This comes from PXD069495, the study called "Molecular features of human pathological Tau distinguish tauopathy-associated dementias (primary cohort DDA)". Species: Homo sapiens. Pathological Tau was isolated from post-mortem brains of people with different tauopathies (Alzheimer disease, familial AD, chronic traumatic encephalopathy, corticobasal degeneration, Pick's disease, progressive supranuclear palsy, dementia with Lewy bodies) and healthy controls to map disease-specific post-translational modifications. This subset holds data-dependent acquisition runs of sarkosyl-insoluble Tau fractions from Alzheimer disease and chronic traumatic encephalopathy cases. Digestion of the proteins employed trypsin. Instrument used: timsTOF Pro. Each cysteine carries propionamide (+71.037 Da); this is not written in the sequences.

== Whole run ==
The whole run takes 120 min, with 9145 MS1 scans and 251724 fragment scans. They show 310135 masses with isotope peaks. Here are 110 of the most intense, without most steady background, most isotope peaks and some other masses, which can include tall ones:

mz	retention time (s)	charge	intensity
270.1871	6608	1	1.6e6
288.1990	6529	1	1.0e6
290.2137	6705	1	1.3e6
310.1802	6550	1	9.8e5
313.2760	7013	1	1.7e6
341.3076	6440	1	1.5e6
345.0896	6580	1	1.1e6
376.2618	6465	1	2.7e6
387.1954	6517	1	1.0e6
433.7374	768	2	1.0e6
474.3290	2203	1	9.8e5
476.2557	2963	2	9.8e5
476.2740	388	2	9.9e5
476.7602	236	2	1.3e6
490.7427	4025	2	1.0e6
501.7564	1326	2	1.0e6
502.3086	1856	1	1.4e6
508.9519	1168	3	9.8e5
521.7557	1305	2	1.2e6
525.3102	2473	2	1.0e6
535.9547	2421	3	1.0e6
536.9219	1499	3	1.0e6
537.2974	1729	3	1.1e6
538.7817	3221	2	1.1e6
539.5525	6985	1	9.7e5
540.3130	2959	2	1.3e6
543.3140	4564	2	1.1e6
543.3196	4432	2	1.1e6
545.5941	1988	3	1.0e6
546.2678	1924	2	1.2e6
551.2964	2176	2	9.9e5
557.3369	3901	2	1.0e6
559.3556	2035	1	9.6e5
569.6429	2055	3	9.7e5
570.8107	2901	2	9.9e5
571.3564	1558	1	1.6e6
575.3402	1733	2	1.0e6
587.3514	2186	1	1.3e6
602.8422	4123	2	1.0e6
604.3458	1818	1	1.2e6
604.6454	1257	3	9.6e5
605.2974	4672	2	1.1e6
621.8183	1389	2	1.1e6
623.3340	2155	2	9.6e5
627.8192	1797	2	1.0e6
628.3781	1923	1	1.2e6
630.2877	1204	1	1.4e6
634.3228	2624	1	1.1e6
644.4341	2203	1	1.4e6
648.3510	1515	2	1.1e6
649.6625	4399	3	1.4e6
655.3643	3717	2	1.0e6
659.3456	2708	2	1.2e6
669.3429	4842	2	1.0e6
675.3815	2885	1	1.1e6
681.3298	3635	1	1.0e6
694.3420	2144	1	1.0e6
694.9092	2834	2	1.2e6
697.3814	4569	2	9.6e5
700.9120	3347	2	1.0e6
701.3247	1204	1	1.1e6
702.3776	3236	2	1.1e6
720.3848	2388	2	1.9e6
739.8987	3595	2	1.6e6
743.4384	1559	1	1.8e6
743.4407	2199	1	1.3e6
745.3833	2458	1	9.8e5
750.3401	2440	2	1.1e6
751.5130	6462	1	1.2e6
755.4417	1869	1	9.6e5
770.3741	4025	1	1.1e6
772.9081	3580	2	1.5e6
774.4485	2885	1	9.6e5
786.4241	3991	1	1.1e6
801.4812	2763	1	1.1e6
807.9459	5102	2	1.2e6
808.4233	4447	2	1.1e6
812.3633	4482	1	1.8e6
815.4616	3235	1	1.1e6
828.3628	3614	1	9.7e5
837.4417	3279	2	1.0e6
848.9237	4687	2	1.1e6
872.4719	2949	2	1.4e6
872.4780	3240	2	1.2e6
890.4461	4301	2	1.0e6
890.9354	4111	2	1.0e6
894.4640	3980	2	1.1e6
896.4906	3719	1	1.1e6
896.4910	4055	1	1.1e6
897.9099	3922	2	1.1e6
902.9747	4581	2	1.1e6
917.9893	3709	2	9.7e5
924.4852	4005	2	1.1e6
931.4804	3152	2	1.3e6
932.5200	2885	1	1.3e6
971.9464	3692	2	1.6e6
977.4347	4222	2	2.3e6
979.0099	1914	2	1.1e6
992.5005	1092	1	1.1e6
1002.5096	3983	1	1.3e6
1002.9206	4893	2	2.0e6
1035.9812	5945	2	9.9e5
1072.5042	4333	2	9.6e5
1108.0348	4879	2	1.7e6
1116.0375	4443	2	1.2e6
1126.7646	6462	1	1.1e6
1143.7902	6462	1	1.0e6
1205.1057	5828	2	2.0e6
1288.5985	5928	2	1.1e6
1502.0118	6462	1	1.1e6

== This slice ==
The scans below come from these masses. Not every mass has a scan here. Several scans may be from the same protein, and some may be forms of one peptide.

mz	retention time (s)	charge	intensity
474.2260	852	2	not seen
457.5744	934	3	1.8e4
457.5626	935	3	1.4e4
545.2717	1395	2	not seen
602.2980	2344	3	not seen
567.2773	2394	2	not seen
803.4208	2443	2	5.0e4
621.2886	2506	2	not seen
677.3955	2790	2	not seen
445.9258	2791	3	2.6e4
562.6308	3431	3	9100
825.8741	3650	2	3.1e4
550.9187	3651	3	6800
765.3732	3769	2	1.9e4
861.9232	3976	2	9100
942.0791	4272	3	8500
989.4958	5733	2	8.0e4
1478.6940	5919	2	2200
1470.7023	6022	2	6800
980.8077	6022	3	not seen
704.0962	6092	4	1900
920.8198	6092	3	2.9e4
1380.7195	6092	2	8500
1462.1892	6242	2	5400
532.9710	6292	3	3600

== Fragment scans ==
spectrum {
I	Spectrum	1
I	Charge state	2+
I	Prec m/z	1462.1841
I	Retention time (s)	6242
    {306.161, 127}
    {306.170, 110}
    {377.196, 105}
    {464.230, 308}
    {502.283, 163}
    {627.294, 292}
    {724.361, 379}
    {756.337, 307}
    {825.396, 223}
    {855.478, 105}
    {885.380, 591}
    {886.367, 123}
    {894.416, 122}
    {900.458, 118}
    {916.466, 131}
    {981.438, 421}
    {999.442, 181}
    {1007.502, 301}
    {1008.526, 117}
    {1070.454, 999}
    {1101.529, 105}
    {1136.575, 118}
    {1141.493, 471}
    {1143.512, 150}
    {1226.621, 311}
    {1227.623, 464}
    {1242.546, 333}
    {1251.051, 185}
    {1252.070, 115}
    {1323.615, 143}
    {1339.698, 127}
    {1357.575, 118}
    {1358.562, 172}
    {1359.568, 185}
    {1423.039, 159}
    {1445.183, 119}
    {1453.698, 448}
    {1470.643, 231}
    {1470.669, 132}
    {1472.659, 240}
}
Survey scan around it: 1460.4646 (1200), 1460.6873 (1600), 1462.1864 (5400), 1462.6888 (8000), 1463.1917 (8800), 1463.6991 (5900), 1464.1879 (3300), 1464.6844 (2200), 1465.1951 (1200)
Fragment ions:
306.16: y2+ +MR
377.20: y3+ +A
464.23: y4+ +S
627.29: y5+ +Y
756.34: y6+ +E
885.38: y7+ +E
1070.45: y9+ +GQ
1141.49: y10+ +A
1242.55: y11+ +T
1357.58: y12+ +D
1470.64: y13+ +L
1251.05: y22++
724.36: b7+
825.40: b8+ +T
999.44: b9+ +C
1453.70: b13+
981.44: b9-H2O+
1323.62: b12-NH3+
First choice: (pyro)-QVVIDGETCLLDILDTAGQEEYSAMR
How sure: confident, 99%

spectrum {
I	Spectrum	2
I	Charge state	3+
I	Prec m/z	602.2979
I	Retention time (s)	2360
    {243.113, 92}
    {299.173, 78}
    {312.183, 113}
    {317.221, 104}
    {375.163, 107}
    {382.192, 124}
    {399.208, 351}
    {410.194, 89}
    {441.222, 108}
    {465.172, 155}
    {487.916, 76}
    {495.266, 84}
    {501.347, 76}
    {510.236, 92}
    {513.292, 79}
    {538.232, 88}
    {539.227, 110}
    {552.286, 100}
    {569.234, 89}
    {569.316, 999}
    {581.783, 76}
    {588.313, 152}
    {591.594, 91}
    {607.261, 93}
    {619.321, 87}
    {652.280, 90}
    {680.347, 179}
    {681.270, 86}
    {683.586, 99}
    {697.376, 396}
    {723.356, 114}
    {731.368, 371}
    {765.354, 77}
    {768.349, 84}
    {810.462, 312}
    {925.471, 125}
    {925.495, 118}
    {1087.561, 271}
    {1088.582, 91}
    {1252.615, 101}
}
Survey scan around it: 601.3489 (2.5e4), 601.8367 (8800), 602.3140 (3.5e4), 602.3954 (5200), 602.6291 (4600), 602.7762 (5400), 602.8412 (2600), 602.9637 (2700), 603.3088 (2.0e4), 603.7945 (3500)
Fragment ions:
312.18: y2+ +HR
399.21: y3+ +S
569.32: y5+ +GI
697.38: y6+ +Q
810.46: y7+ +L
1087.56: y9+ +YN
731.37: y12++ +PNY
487.92: y12+++
495.27: y4-NH3+
552.29: y5-NH3+
680.35: y6-NH3+
538.23: b5-NH3+
299.17: internal LQG
652.28: internal PNYYN
765.35: internal PNYYNL
First choice: TQNPNYYNLQGISHR
How sure: confident, 99%

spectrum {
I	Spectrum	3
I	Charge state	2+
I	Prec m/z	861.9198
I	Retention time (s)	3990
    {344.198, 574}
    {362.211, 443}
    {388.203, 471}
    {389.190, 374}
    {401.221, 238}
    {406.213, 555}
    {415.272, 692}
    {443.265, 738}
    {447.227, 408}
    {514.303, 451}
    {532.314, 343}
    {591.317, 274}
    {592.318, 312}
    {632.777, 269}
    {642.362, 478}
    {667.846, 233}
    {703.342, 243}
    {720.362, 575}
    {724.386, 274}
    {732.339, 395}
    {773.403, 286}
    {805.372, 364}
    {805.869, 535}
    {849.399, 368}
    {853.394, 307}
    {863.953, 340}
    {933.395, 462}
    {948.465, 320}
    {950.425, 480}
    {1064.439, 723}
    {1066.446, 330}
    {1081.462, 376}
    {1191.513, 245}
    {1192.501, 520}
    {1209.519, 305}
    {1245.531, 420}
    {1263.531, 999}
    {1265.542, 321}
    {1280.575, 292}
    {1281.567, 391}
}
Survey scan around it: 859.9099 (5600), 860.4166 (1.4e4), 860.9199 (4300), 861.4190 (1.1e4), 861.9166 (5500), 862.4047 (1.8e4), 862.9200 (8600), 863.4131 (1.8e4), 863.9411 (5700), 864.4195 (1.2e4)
Fragment ions:
406.21: y3+ +QMK
950.43: y8+
1081.46: y9+ +M
1209.52: y10+ +Q
805.37: y14++
344.20: b3+ +IFT(-h2o)
443.27: b4+ +V
514.30: b5+ +A
642.36: b6+ +Q
773.40: b7+ +M
388.20: y3-H2O+
389.19: y3-NH3+
703.34: y6-NH3+
933.40: y8-NH3+
1064.44: y9-NH3+
1191.51: y10-H2O+
1192.50: y10-NH3+
1263.53: y11-NH3+
415.27: a4+
853.39: precursor-NH3++
401.22: internal FT(-h2o)VA
805.87: y14++ M+1
First choice: IFT(-h2o)VAQMDDNSIQMK
How sure: leaning, 70%

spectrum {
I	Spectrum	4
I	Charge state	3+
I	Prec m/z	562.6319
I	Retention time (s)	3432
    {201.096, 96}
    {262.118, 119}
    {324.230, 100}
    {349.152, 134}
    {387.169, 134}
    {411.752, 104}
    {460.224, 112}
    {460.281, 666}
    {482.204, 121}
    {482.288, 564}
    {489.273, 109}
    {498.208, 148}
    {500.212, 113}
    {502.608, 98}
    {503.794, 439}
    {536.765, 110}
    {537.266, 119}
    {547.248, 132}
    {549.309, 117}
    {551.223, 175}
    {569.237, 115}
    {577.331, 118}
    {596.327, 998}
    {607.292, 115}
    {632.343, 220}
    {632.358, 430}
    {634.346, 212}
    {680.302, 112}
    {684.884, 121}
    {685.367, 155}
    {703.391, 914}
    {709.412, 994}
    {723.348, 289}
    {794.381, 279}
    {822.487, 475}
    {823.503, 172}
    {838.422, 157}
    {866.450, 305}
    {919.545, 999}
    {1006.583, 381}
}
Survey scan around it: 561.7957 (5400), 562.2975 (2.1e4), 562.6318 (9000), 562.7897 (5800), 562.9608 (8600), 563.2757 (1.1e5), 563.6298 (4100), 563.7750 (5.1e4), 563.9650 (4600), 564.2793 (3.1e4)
Fragment ions:
482.29: y4+
596.33: y5+ +N
709.41: y6+ +I
822.49: y7+ +I
411.75: y7++
919.55: y8+ +P
460.28: y8++
1006.58: y9+ +S
503.79: y9++
577.33: y10++ +F
634.35: y11++ +N
684.88: y12++ +T
489.27: y13+++ +P
680.30: b6+
262.12: internal NF
324.23: internal PII
349.15: internal NFS
460.22: internal PTNF
First choice: YGPTNFSPIINHVAR
How sure: confident, 99%

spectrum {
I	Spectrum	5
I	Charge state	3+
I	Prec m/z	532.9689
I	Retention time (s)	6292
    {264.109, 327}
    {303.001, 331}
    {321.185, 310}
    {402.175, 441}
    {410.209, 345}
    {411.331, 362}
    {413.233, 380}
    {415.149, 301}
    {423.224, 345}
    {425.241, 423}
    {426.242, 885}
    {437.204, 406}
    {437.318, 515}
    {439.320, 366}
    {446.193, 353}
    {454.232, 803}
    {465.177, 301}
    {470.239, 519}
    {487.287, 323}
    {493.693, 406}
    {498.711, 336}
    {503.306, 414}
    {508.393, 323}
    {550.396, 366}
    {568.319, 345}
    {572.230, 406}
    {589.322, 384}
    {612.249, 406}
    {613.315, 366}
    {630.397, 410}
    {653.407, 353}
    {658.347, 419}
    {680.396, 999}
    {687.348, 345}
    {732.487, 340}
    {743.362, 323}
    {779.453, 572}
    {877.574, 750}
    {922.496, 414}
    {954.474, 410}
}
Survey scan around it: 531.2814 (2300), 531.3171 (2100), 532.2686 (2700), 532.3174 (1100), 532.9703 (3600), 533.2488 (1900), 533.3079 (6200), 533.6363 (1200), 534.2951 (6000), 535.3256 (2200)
Fragment ions: no ion series assigned
First choice: unassigned

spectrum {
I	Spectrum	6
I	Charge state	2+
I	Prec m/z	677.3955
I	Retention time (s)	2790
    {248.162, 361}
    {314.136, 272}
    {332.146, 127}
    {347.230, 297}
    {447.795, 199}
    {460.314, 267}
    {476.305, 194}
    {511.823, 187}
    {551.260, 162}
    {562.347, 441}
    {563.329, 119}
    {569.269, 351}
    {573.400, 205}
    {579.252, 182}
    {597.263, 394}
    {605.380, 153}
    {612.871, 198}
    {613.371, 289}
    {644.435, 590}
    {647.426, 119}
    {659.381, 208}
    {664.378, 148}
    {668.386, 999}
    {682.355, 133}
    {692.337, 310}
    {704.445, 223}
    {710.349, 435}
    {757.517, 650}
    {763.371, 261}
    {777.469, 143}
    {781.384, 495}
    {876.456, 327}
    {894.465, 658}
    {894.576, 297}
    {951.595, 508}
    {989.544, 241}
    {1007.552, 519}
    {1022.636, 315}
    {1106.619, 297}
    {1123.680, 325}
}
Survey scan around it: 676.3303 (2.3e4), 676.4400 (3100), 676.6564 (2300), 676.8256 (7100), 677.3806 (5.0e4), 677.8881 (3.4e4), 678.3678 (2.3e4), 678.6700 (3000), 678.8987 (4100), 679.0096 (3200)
Fragment ions:
248.16: y2+ +TK
347.23: y3+ +V
460.31: y4+ +L
573.40: y5+ +L
644.44: y6+ +A
757.52: y7+ +L
894.58: y8+ +H
447.80: y8++
951.60: y9+ +G
476.31: y9++
1022.64: y10+ +A
511.82: y10++
1123.68: y11+ +T
562.35: y11++
612.87: y12++ +T
332.15: b3+ +ETT
597.26: b6+ +AGH
710.35: b7+ +L
781.38: b8+ +A
894.47: b9+ +L
1007.55: b10+ +L
1106.62: b11+ +V
314.14: b3-H2O+
579.25: b6-H2O+
692.34: b7-H2O+
763.37: b8-H2O+
876.46: b9-H2O+
989.54: b10-H2O+
569.27: a6+
682.36: a7+
668.39: precursor-H2O++
613.37: y12++ M+1
First choice: ETTAGHLALLVTK
How sure: confident, 99%

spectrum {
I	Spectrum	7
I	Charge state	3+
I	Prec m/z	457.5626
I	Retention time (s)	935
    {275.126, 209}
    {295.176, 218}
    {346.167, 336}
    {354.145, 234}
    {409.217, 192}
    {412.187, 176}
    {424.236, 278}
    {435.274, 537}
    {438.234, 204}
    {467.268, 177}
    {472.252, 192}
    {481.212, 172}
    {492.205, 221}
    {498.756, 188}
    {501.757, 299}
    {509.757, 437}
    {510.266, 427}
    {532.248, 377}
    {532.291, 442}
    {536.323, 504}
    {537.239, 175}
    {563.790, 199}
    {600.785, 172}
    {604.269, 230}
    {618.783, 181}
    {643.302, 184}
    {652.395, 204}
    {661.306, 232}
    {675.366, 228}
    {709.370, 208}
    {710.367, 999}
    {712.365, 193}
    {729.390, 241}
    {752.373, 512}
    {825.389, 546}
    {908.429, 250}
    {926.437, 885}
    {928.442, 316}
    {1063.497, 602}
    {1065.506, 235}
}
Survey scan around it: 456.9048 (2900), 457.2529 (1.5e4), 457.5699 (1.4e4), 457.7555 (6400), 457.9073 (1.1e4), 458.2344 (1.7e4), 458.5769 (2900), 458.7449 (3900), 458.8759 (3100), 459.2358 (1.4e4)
Fragment ions:
435.27: y3+ +FIR
536.32: y4+ +T
710.37: y5+ +C
825.39: y6+ +D
926.44: y7+ +T
1063.50: y8+ +H
532.25: y8++
600.79: y9++ +H
661.31: b6+
908.43: y7-H2O+
643.30: b6-H2O+
275.13: internal HH
First choice: VAHHTDCTFIR
How sure: confident, 99%

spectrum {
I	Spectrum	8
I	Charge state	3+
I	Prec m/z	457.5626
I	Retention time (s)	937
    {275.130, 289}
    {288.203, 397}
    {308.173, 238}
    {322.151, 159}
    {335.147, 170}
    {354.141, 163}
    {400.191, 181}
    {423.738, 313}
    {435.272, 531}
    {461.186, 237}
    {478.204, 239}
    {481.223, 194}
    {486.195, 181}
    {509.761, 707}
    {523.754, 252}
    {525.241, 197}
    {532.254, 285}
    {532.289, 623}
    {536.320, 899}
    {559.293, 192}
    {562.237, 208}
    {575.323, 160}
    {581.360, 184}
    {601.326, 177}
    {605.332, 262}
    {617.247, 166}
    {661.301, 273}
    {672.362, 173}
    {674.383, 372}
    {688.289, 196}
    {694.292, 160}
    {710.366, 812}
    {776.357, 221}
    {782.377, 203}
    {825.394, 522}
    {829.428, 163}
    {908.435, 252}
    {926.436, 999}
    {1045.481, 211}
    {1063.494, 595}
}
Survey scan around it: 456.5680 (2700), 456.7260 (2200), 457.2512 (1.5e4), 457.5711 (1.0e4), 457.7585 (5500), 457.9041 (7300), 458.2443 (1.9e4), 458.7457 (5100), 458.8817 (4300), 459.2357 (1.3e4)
The same precursor as scan 7 and at about the same time. The peaks in common include that scan's b6+, y3+, y4+, y5+, y6+, y7+, y8+ and y8++.
Fragment ions:
288.20: y2+ +IR
435.27: y3+ +F
536.32: y4+ +T
710.37: y5+ +C
825.39: y6+ +D
926.44: y7+ +T
1063.49: y8+ +H
532.25: y8++
308.17: b3+ +VAH
661.30: b6+ +HTD
908.44: y7-H2O+
1045.48: y8-H2O+
322.15: b6-H2O++
354.14: internal HTD
First choice: VAHHTDCTFIR
How sure: confident, 99%

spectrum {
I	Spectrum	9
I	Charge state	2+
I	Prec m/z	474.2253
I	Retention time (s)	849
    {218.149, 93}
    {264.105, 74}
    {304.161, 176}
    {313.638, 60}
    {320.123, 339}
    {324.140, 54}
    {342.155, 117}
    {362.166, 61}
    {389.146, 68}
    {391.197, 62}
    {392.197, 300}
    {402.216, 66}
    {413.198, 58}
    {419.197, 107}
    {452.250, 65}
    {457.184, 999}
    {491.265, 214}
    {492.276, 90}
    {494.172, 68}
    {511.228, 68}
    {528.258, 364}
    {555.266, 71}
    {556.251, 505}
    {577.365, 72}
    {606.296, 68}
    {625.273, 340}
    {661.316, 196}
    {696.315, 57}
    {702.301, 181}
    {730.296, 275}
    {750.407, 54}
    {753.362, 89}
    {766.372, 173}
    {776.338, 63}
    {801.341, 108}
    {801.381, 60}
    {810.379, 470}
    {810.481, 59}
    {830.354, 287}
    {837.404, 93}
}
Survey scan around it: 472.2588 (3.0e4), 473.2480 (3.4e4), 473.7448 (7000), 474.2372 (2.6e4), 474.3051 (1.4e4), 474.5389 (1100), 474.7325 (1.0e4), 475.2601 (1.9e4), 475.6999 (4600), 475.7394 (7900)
Fragment ions:
218.15: y2+ +AK
392.20: y3+ +C
491.27: y4+ +V
606.30: y5+ +D
753.36: y6+ +F
810.38: y7+ +G
342.16: b3+ +HGF
457.18: b4+ +D
556.25: b5+ +V
730.30: b6+ +C
801.34: b7+ +A
324.14: b3-H2O+
528.26: a5+
702.30: a6+
320.12: internal GFD
389.15: internal DVC
First choice: HGFDVCAK
How sure: confident, 99%

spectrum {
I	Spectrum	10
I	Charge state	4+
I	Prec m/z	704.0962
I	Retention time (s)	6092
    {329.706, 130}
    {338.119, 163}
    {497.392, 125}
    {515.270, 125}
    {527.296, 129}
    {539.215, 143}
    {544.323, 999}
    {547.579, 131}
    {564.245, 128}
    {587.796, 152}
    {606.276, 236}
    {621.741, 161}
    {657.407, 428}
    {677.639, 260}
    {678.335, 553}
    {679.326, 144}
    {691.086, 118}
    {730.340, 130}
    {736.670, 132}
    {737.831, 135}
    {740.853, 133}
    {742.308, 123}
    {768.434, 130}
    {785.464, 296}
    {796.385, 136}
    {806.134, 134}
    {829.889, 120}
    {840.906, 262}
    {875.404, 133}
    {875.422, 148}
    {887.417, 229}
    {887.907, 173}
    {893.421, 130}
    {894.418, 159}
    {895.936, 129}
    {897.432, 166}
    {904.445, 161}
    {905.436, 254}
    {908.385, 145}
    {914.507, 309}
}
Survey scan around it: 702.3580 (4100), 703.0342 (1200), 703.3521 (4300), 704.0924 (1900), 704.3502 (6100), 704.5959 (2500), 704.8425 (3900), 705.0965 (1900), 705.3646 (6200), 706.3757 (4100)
Fragment ions:
544.32: y4+
657.41: y5+ +L
785.46: y6+ +Q
914.51: y7+ +E
740.85: y12++
904.45: y15++ +QAQ
338.12: b2+ +YC
678.34: b5+ +VQL
893.42: b7+ +SQ
527.30: y4-NH3+
768.43: y6-NH3+
875.40: b7-H2O+
515.27: internal CVQL
First choice: YCVQLSQIQAQISALEEQLQQIR with an iron(III) ion in place of three protons (+52.911 Da) (unlocalised)
How sure: tentative, 40%

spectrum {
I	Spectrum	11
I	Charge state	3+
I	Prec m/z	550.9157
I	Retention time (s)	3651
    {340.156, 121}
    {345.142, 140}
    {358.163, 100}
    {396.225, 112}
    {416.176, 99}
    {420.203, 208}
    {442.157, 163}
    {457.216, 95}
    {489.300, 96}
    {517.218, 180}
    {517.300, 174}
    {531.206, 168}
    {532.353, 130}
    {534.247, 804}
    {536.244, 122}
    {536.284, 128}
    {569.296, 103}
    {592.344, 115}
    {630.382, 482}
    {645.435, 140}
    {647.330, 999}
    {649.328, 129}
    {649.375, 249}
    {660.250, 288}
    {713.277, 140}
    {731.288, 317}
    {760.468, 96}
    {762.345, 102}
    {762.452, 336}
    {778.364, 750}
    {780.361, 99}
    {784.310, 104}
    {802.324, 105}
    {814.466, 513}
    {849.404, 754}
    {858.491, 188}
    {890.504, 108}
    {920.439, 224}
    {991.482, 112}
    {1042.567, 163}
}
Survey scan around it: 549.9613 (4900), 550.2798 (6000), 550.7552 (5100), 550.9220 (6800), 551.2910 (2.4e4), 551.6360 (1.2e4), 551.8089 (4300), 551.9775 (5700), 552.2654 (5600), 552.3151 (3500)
Fragment ions:
420.20: y3+ +NMR
534.25: y4+ +N
647.33: y5+ +L
778.36: y6+ +M
849.40: y7+ +A
920.44: y8+ +A
991.48: y9+ +A
531.21: b6+
660.25: b7+ +E
731.29: b8+ +A
802.32: b9+ +A
517.22: y4-NH3+
713.28: b8-H2O+
784.31: b9-H2O+
345.14: internal ASGE
First choice: AEDASGEAAAMLNNMR
How sure: confident, 99%

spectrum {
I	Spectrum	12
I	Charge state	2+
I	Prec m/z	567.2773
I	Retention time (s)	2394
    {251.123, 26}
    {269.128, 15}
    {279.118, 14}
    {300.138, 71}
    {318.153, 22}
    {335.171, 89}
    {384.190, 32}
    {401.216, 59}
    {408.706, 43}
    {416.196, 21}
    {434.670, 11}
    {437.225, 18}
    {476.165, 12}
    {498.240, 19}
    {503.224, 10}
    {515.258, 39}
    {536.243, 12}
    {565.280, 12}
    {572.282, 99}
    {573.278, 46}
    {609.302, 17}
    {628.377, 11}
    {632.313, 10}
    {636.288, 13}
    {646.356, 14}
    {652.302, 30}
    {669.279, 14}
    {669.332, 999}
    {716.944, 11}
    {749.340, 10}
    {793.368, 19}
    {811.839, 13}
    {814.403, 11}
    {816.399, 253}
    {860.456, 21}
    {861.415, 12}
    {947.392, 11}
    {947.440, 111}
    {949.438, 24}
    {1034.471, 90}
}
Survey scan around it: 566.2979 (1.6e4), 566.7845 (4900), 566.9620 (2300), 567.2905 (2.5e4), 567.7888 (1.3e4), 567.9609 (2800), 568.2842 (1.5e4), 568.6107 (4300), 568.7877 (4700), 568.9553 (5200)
Fragment ions:
401.22: y3+ +PER
515.26: y4+ +N
572.28: y5+ +G
669.33: y6+ +P
335.17: y6++
816.40: y7+ +F
408.71: y7++
947.44: y8+ +M
1034.47: y9+ +S
318.15: b3+ +VSM
384.19: y3-NH3+
498.24: y4-NH3+
652.30: y6-NH3+
300.14: b3-H2O+
251.12: internal MF-CO
279.12: internal MF
416.20: internal FPGN
First choice: VSMFPGNPER
How sure: confident, 99%

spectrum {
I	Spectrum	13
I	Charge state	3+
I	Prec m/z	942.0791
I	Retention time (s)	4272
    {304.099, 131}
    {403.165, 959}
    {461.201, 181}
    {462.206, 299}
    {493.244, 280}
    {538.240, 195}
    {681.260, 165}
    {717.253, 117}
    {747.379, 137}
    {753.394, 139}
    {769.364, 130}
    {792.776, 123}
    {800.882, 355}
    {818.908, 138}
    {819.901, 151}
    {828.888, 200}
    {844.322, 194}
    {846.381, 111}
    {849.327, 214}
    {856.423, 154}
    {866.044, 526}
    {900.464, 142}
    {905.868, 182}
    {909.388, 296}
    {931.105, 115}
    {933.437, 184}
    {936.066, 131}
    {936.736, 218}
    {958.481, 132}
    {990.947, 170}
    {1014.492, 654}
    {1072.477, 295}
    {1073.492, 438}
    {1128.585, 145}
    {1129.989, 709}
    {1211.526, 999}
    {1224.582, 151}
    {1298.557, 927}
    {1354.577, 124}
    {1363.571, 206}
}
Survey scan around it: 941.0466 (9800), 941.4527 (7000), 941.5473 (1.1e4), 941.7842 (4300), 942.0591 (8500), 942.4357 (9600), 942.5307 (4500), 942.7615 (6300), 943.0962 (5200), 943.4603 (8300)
Fragment ions:
856.42: y7+
1014.49: y9+ +GT
818.91: y15++
933.44: y17++ +ND
990.95: y18++ +D
1072.48: y19++ +Y
1129.99: y20++ +D
1211.53: y21++ +Y
1298.56: y22++ +C
403.17: b3+ +VEC
681.26: b5+ +YD
844.32: b6+ +Y
792.78: b13++
849.33: b14++ +L
905.87: b15++ +I
1354.58: y23-NH3++
936.07: precursor-H2O+++
First choice: VECYDYDNDGSHDLIGTFQTTMTK
How sure: fairly confident, 90%

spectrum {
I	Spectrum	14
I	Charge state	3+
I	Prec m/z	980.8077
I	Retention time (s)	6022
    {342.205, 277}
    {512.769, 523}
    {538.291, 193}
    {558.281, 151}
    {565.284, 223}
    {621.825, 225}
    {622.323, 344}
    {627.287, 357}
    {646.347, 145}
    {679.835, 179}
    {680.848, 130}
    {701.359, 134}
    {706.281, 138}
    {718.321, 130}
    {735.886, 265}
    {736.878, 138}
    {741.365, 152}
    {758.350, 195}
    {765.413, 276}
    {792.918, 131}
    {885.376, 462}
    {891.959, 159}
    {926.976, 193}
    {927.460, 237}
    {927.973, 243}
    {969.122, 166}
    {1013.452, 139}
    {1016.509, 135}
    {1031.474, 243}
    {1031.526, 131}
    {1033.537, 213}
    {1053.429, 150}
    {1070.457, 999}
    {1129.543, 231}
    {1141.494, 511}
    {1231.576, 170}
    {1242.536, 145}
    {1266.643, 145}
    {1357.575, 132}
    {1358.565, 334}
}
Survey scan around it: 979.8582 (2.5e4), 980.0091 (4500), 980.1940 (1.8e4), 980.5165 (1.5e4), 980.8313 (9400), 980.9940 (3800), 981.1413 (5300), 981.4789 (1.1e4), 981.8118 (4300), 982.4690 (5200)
Compared with scan 1, this peptide measures about 17.05 Da heavier. Recurring here: scan 1's y5+, y7+, y9+, y10+, y11+ and y12+.
Fragment ions:
627.29: y5+
885.38: y7+ +EE
1013.45: y8+ +Q
1070.46: y9+ +G
1141.49: y10+ +A
1242.54: y11+ +T
1357.58: y12+ +D
741.37: b7+
1129.54: b10+ +TCL
1053.43: y9-NH3+
538.29: b5-NH3+
342.21: internal LLD
First choice: QVVIDGETCLLDILDTAGQEEYSAMR
How sure: fairly confident, 90%

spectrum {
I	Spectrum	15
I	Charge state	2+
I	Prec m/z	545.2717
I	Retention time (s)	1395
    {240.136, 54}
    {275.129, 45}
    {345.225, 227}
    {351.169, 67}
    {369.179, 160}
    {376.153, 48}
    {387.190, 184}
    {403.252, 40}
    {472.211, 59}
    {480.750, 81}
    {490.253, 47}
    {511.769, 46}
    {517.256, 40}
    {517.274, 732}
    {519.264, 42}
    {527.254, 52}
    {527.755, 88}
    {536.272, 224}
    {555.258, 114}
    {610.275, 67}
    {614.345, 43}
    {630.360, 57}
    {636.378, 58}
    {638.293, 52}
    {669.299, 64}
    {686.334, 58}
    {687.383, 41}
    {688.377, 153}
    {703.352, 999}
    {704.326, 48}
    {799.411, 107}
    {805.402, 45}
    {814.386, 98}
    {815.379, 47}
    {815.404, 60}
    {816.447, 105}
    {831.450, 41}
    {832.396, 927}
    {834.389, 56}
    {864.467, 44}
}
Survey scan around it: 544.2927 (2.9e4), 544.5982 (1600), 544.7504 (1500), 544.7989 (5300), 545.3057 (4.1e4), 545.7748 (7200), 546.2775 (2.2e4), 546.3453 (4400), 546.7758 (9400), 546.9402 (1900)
Fragment ions:
345.23: y3+ +GIR
517.27: y5+ +GD
703.35: y6+ +W
832.40: y7+ +E
480.75: y8++ +K
387.19: b3+ +EKE
686.33: y6-NH3+
814.39: y7-H2O+
240.14: b2-H2O+
369.18: b3-H2O+
555.26: b4-H2O+
First choice: EKEWGDGIR
How sure: confident, 99%

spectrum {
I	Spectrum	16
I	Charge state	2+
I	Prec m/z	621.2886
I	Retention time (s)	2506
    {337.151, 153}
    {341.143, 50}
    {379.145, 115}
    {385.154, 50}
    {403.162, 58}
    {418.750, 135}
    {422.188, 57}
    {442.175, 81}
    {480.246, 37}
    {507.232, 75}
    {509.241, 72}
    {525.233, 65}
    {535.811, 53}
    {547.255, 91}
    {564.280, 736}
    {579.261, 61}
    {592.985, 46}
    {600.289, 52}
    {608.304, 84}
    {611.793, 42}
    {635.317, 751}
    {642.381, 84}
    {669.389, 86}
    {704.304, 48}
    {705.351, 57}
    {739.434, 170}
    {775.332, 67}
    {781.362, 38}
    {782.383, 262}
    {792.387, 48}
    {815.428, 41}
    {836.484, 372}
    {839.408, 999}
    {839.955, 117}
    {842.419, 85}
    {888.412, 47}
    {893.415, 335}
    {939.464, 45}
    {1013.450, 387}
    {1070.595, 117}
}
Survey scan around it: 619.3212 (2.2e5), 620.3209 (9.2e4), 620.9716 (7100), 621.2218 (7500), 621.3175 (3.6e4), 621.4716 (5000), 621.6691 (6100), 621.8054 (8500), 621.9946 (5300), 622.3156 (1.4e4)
Fragment ions:
564.28: y4+
635.32: y5+ +A
782.38: y6+ +F
839.41: y7+ +G
1013.45: y8+ +C
507.23: y8++
403.16: b3+ +EVC
775.33: b7+
547.26: y4-NH3+
385.15: b3-H2O+
442.18: b4-H2O+
379.15: internal CGF
First choice: EVCGFAPYER
How sure: confident, 99%
Probable co-eluting peptide: SPPDQPAVPHPPPSTPIK (3+, m/z 621.33): b5+ 525.23, y6+ 642.38, y7+ 739.43, b8+ 792.39, y8+ 836.48, y10+ 1070.60

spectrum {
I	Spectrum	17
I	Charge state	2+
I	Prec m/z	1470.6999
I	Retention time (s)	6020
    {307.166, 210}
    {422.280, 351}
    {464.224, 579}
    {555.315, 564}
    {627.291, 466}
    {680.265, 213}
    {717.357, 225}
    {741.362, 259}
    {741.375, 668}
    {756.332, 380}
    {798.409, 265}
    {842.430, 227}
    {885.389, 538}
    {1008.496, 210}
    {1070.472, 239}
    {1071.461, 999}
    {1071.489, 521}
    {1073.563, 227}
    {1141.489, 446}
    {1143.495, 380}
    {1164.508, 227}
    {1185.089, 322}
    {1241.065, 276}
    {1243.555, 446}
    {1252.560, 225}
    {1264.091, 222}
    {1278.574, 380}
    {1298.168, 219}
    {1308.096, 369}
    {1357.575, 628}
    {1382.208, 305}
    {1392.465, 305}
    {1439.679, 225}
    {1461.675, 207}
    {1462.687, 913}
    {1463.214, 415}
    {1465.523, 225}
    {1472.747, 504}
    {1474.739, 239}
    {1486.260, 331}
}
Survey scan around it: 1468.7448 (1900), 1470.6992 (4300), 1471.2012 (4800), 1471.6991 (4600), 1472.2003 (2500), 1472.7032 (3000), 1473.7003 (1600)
The same neutral mass as scan 14, in a different charge state and at about the same time. The peaks in common include scan 14's b7+, y5+, y7+, y9+, y10+ and y12+.
Fragment ions:
464.22: y4+
627.29: y5+ +Y
756.33: y6+ +E
885.39: y7+ +E
1070.47: y9+ +GQ
1141.49: y10+ +A
1357.58: y12+ +DT
555.32: b5+
741.38: b7+ +GE
842.43: b8+ +T
422.28: b4-H2O+
1461.68: precursor-H2O++
First choice: QVVIDGETCLLDILDTAGQEEYSAMR
How sure: fairly confident, 90%

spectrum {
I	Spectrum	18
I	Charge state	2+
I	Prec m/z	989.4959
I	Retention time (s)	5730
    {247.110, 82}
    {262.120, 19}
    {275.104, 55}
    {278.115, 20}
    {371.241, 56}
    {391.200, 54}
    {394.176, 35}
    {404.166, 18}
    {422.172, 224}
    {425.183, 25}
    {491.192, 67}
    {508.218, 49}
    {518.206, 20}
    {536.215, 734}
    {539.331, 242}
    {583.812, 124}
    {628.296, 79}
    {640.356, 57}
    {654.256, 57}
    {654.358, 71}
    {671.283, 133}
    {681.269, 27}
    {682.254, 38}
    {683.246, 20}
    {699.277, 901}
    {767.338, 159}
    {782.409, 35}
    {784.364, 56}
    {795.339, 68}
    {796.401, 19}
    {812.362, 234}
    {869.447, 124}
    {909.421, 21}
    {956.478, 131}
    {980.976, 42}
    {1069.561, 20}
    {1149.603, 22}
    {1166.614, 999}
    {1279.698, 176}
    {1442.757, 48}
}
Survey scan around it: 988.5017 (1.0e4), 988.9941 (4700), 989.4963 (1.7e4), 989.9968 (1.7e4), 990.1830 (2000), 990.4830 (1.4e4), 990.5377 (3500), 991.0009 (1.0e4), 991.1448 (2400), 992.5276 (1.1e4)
Fragment ions:
1166.61: y10+
583.81: y10++
1279.70: y11+ +L
640.36: y11++
699.28: b6+
812.36: b7+ +L
681.27: b6-H2O+
671.28: a6+
784.36: a7+
980.98: precursor-NH3++
First choice: (ac)-M(ox)HDSGLLNITKVSFSDR
How sure: tentative, 60%

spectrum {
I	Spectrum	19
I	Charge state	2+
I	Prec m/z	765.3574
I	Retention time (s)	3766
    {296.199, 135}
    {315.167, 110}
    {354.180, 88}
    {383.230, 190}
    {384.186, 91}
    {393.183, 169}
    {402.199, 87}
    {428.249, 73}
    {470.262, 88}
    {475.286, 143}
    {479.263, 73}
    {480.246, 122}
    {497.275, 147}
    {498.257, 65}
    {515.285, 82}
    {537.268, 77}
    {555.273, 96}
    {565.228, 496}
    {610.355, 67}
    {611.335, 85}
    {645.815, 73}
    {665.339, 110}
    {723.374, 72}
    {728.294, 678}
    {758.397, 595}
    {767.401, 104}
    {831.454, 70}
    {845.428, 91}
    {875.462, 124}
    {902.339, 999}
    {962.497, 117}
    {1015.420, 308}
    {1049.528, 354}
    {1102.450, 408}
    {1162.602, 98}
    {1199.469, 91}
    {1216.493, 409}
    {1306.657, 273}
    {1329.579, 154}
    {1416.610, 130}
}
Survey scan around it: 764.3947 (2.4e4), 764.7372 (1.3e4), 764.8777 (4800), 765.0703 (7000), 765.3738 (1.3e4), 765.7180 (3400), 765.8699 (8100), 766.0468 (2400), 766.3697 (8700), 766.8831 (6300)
Fragment ions:
393.18: y3+ +MDK
565.23: y5+ +GD
728.29: y6+ +Y
902.34: y7+ +C
1015.42: y8+ +L
1102.45: y9+ +S
1216.49: y10+ +N
1329.58: y11+ +L
1416.61: y12+ +S
428.25: b4+
515.29: b5+ +S
1199.47: y10-NH3+
296.20: b3-H2O+
497.28: b5-H2O+
498.26: b5-NH3+
610.36: b6-H2O+
611.34: b6-NH3+
315.17: internal SLN
402.20: internal SLNS
First choice: ISLNSLCYGDMDK
How sure: confident, 99%

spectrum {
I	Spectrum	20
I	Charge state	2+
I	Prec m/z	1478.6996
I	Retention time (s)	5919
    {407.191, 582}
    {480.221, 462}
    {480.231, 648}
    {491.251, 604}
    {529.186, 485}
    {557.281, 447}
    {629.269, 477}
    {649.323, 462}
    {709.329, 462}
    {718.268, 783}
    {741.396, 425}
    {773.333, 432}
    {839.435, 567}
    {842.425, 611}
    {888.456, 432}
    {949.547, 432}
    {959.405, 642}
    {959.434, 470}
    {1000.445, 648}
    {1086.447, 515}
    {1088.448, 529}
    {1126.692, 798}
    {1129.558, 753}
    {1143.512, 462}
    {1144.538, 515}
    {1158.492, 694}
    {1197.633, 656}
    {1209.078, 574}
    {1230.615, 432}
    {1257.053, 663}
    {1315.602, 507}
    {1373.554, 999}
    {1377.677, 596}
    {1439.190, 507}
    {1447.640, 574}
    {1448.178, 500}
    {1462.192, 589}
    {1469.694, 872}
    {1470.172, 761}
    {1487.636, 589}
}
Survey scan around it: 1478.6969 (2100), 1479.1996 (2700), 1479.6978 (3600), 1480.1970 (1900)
Compared with scan 14, the neutral mass is about 15.98 Da heavier. Recurring here: that scan's b10+. Shifted by that mass: that scan's y9+ to 1086.45, y12+ to 1373.55.
Fragment ions:
480.22: y4+
1086.45: y9+
1373.55: y12+ +DTA
1315.60: y23++
842.43: b8+
1129.56: b10+ +CL
1469.69: precursor-H2O++
1470.17: precursor-NH3++
First choice: QVVIDGETCLLDILDTAGQEEYSAM(ox)R
How sure: tentative, 60%

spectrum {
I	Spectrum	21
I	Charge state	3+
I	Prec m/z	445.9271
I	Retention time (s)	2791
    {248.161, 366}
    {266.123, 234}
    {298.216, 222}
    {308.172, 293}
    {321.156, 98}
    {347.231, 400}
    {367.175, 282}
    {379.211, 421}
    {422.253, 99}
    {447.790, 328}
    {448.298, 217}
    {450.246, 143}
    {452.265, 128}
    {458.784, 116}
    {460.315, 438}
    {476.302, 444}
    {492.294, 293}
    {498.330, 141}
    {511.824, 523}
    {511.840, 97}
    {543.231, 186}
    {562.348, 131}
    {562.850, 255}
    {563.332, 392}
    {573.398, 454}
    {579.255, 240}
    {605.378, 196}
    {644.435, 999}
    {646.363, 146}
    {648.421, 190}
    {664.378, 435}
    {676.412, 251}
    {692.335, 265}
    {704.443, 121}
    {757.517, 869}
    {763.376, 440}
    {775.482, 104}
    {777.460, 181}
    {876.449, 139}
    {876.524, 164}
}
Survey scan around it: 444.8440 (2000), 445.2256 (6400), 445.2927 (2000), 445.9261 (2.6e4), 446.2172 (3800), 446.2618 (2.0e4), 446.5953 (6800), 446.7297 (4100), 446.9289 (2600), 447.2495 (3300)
Against scan 6, the neutral mass is about 18.02 Da lighter. The peaks in common include scan 6's y4+, y5+, y6+, y7+, y8++, y9++, y10++ and y11++. Shifted by that mass: that scan's b6+ to 579.26, b7+ to 692.34, b8+ to 763.38, b9+ to 876.45.
Fragment ions:
248.16: y2+ +TK
347.23: y3+ +V
460.32: y4+ +L
573.40: y5+ +L
644.44: y6+ +A
757.52: y7+ +L
447.79: y8++ +H
476.30: y9++ +G
511.82: y10++ +A
562.35: y11++ +T
579.26: b6+
692.34: b7+ +L
763.38: b8+ +A
876.45: b9+ +L
266.12: internal AGH
298.22: internal LAL
308.17: internal GHL
367.18: internal TAGH
379.21: internal AGHL
First choice: (pyro)-ETTAGHLALLVTK
How sure: leaning, 70%

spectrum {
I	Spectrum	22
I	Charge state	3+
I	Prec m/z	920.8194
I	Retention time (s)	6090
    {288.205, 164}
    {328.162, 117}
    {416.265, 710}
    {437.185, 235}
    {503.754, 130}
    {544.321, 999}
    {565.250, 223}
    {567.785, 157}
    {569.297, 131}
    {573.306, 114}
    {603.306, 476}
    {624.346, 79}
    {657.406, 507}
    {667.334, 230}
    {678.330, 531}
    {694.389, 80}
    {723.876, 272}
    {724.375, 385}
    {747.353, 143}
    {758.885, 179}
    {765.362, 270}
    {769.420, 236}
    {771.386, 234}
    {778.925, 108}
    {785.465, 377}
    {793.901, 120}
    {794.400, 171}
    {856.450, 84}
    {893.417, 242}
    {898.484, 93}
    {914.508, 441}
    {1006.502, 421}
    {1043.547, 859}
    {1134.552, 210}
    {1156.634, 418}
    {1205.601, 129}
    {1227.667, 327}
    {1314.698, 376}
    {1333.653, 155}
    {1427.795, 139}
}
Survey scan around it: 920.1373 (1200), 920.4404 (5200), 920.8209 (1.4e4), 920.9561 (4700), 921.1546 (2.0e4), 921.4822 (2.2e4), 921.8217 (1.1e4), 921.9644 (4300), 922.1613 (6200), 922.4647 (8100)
Fragment ions:
288.21: y2+ +IR
416.27: y3+ +Q
544.32: y4+ +Q
657.41: y5+ +L
785.47: y6+ +Q
914.51: y7+ +E
1043.55: y8+ +E
1156.63: y9+ +L
1227.67: y10+ +A
1314.70: y11+ +S
1427.80: y12+ +I
437.19: b3+ +YCV
565.25: b4+ +Q
678.33: b5+ +L
765.36: b6+ +S
893.42: b7+ +Q
1006.50: b8+ +I
1134.55: b9+ +Q
1205.60: b10+ +A
1333.65: b11+ +Q
769.42: y13-H2O++
747.35: b6-H2O+
328.16: internal QAQ
First choice: YCVQLSQIQAQISALEEQLQQIR
How sure: confident, 99%

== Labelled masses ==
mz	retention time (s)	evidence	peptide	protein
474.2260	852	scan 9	HGFDVCAK	SLC12A5
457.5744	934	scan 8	VAHHTDCTFIR	PSMC5
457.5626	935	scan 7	VAHHTDCTFIR	PSMC5
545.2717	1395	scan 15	EKEWGDGIR	SLC12A5 (or a close relative)
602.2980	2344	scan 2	TQNPNYYNLQGISHR	SNRNP200
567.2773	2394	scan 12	VSMFPGNPER	SLC12A5
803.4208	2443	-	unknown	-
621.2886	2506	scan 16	EVCGFAPYER	RPL36
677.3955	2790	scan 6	ETTAGHLALLVTK	SLC12A5
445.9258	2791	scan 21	(pyro)-ETTAGHLALLVTK (uncertain)	SLC12A5, if the peptide is right
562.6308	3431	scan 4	YGPTNFSPIINHVAR	CPNE3
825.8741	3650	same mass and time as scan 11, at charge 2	AEDASGEAAAMLNNMR	SLC12A5
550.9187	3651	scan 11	AEDASGEAAAMLNNMR	SLC12A5
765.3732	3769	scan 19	ISLNSLCYGDMDK	CPNE3
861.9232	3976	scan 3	IFT(-h2o)VAQMDDNSIQMK (uncertain)	SLC12A5 (or a close relative), if the peptide is right
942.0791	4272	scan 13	VECYDYDNDGSHDLIGTFQTTMTK	CPNE3
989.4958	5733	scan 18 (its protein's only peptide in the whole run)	(ac)-M(ox)HDSGLLNITKVSFSDR (uncertain)	MFAP3L, if the peptide is right (rests on one peptide)
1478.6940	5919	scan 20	QVVIDGETCLLDILDTAGQEEYSAM(ox)R (uncertain)	HRAS (or a close relative), if the peptide is right
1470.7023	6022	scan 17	QVVIDGETCLLDILDTAGQEEYSAMR	HRAS (or a close relative)
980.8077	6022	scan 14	QVVIDGETCLLDILDTAGQEEYSAMR	HRAS (or a close relative)
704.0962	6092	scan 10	YCVQLSQIQAQISALEEQLQQIR with an iron(III) ion in place of three protons (+52.911 Da) (unlocalised) (only a guess)	KRT10 (or a close relative), a contaminant, if the peptide is right
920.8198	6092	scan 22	YCVQLSQIQAQISALEEQLQQIR	KRT10 (or a close relative), a contaminant
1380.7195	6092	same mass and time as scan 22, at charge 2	YCVQLSQIQAQISALEEQLQQIR	KRT10 (or a close relative), a contaminant
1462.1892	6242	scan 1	(pyro)-QVVIDGETCLLDILDTAGQEEYSAMR	HRAS (or a close relative)
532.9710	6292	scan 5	unknown	-

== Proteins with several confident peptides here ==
- Scans 4, 13 and 19: 3 peptides of Copine-3 (CPNE3, O75131). These scans cover residues 196-208, 212-235 and 392-406 of its 537 residues.
- Scans 6, 9, 11, 12 and 15: 5 peptides of Solute carrier family 12 member 5 (SLC12A5, Q9H2X9). These scans cover residues 239-254, 320-327, 661-669, 820-832 and 834-843 of its 1139 residues. 1 of the peptides could also come from a close relative. Scans 3 and 21 may belong here too.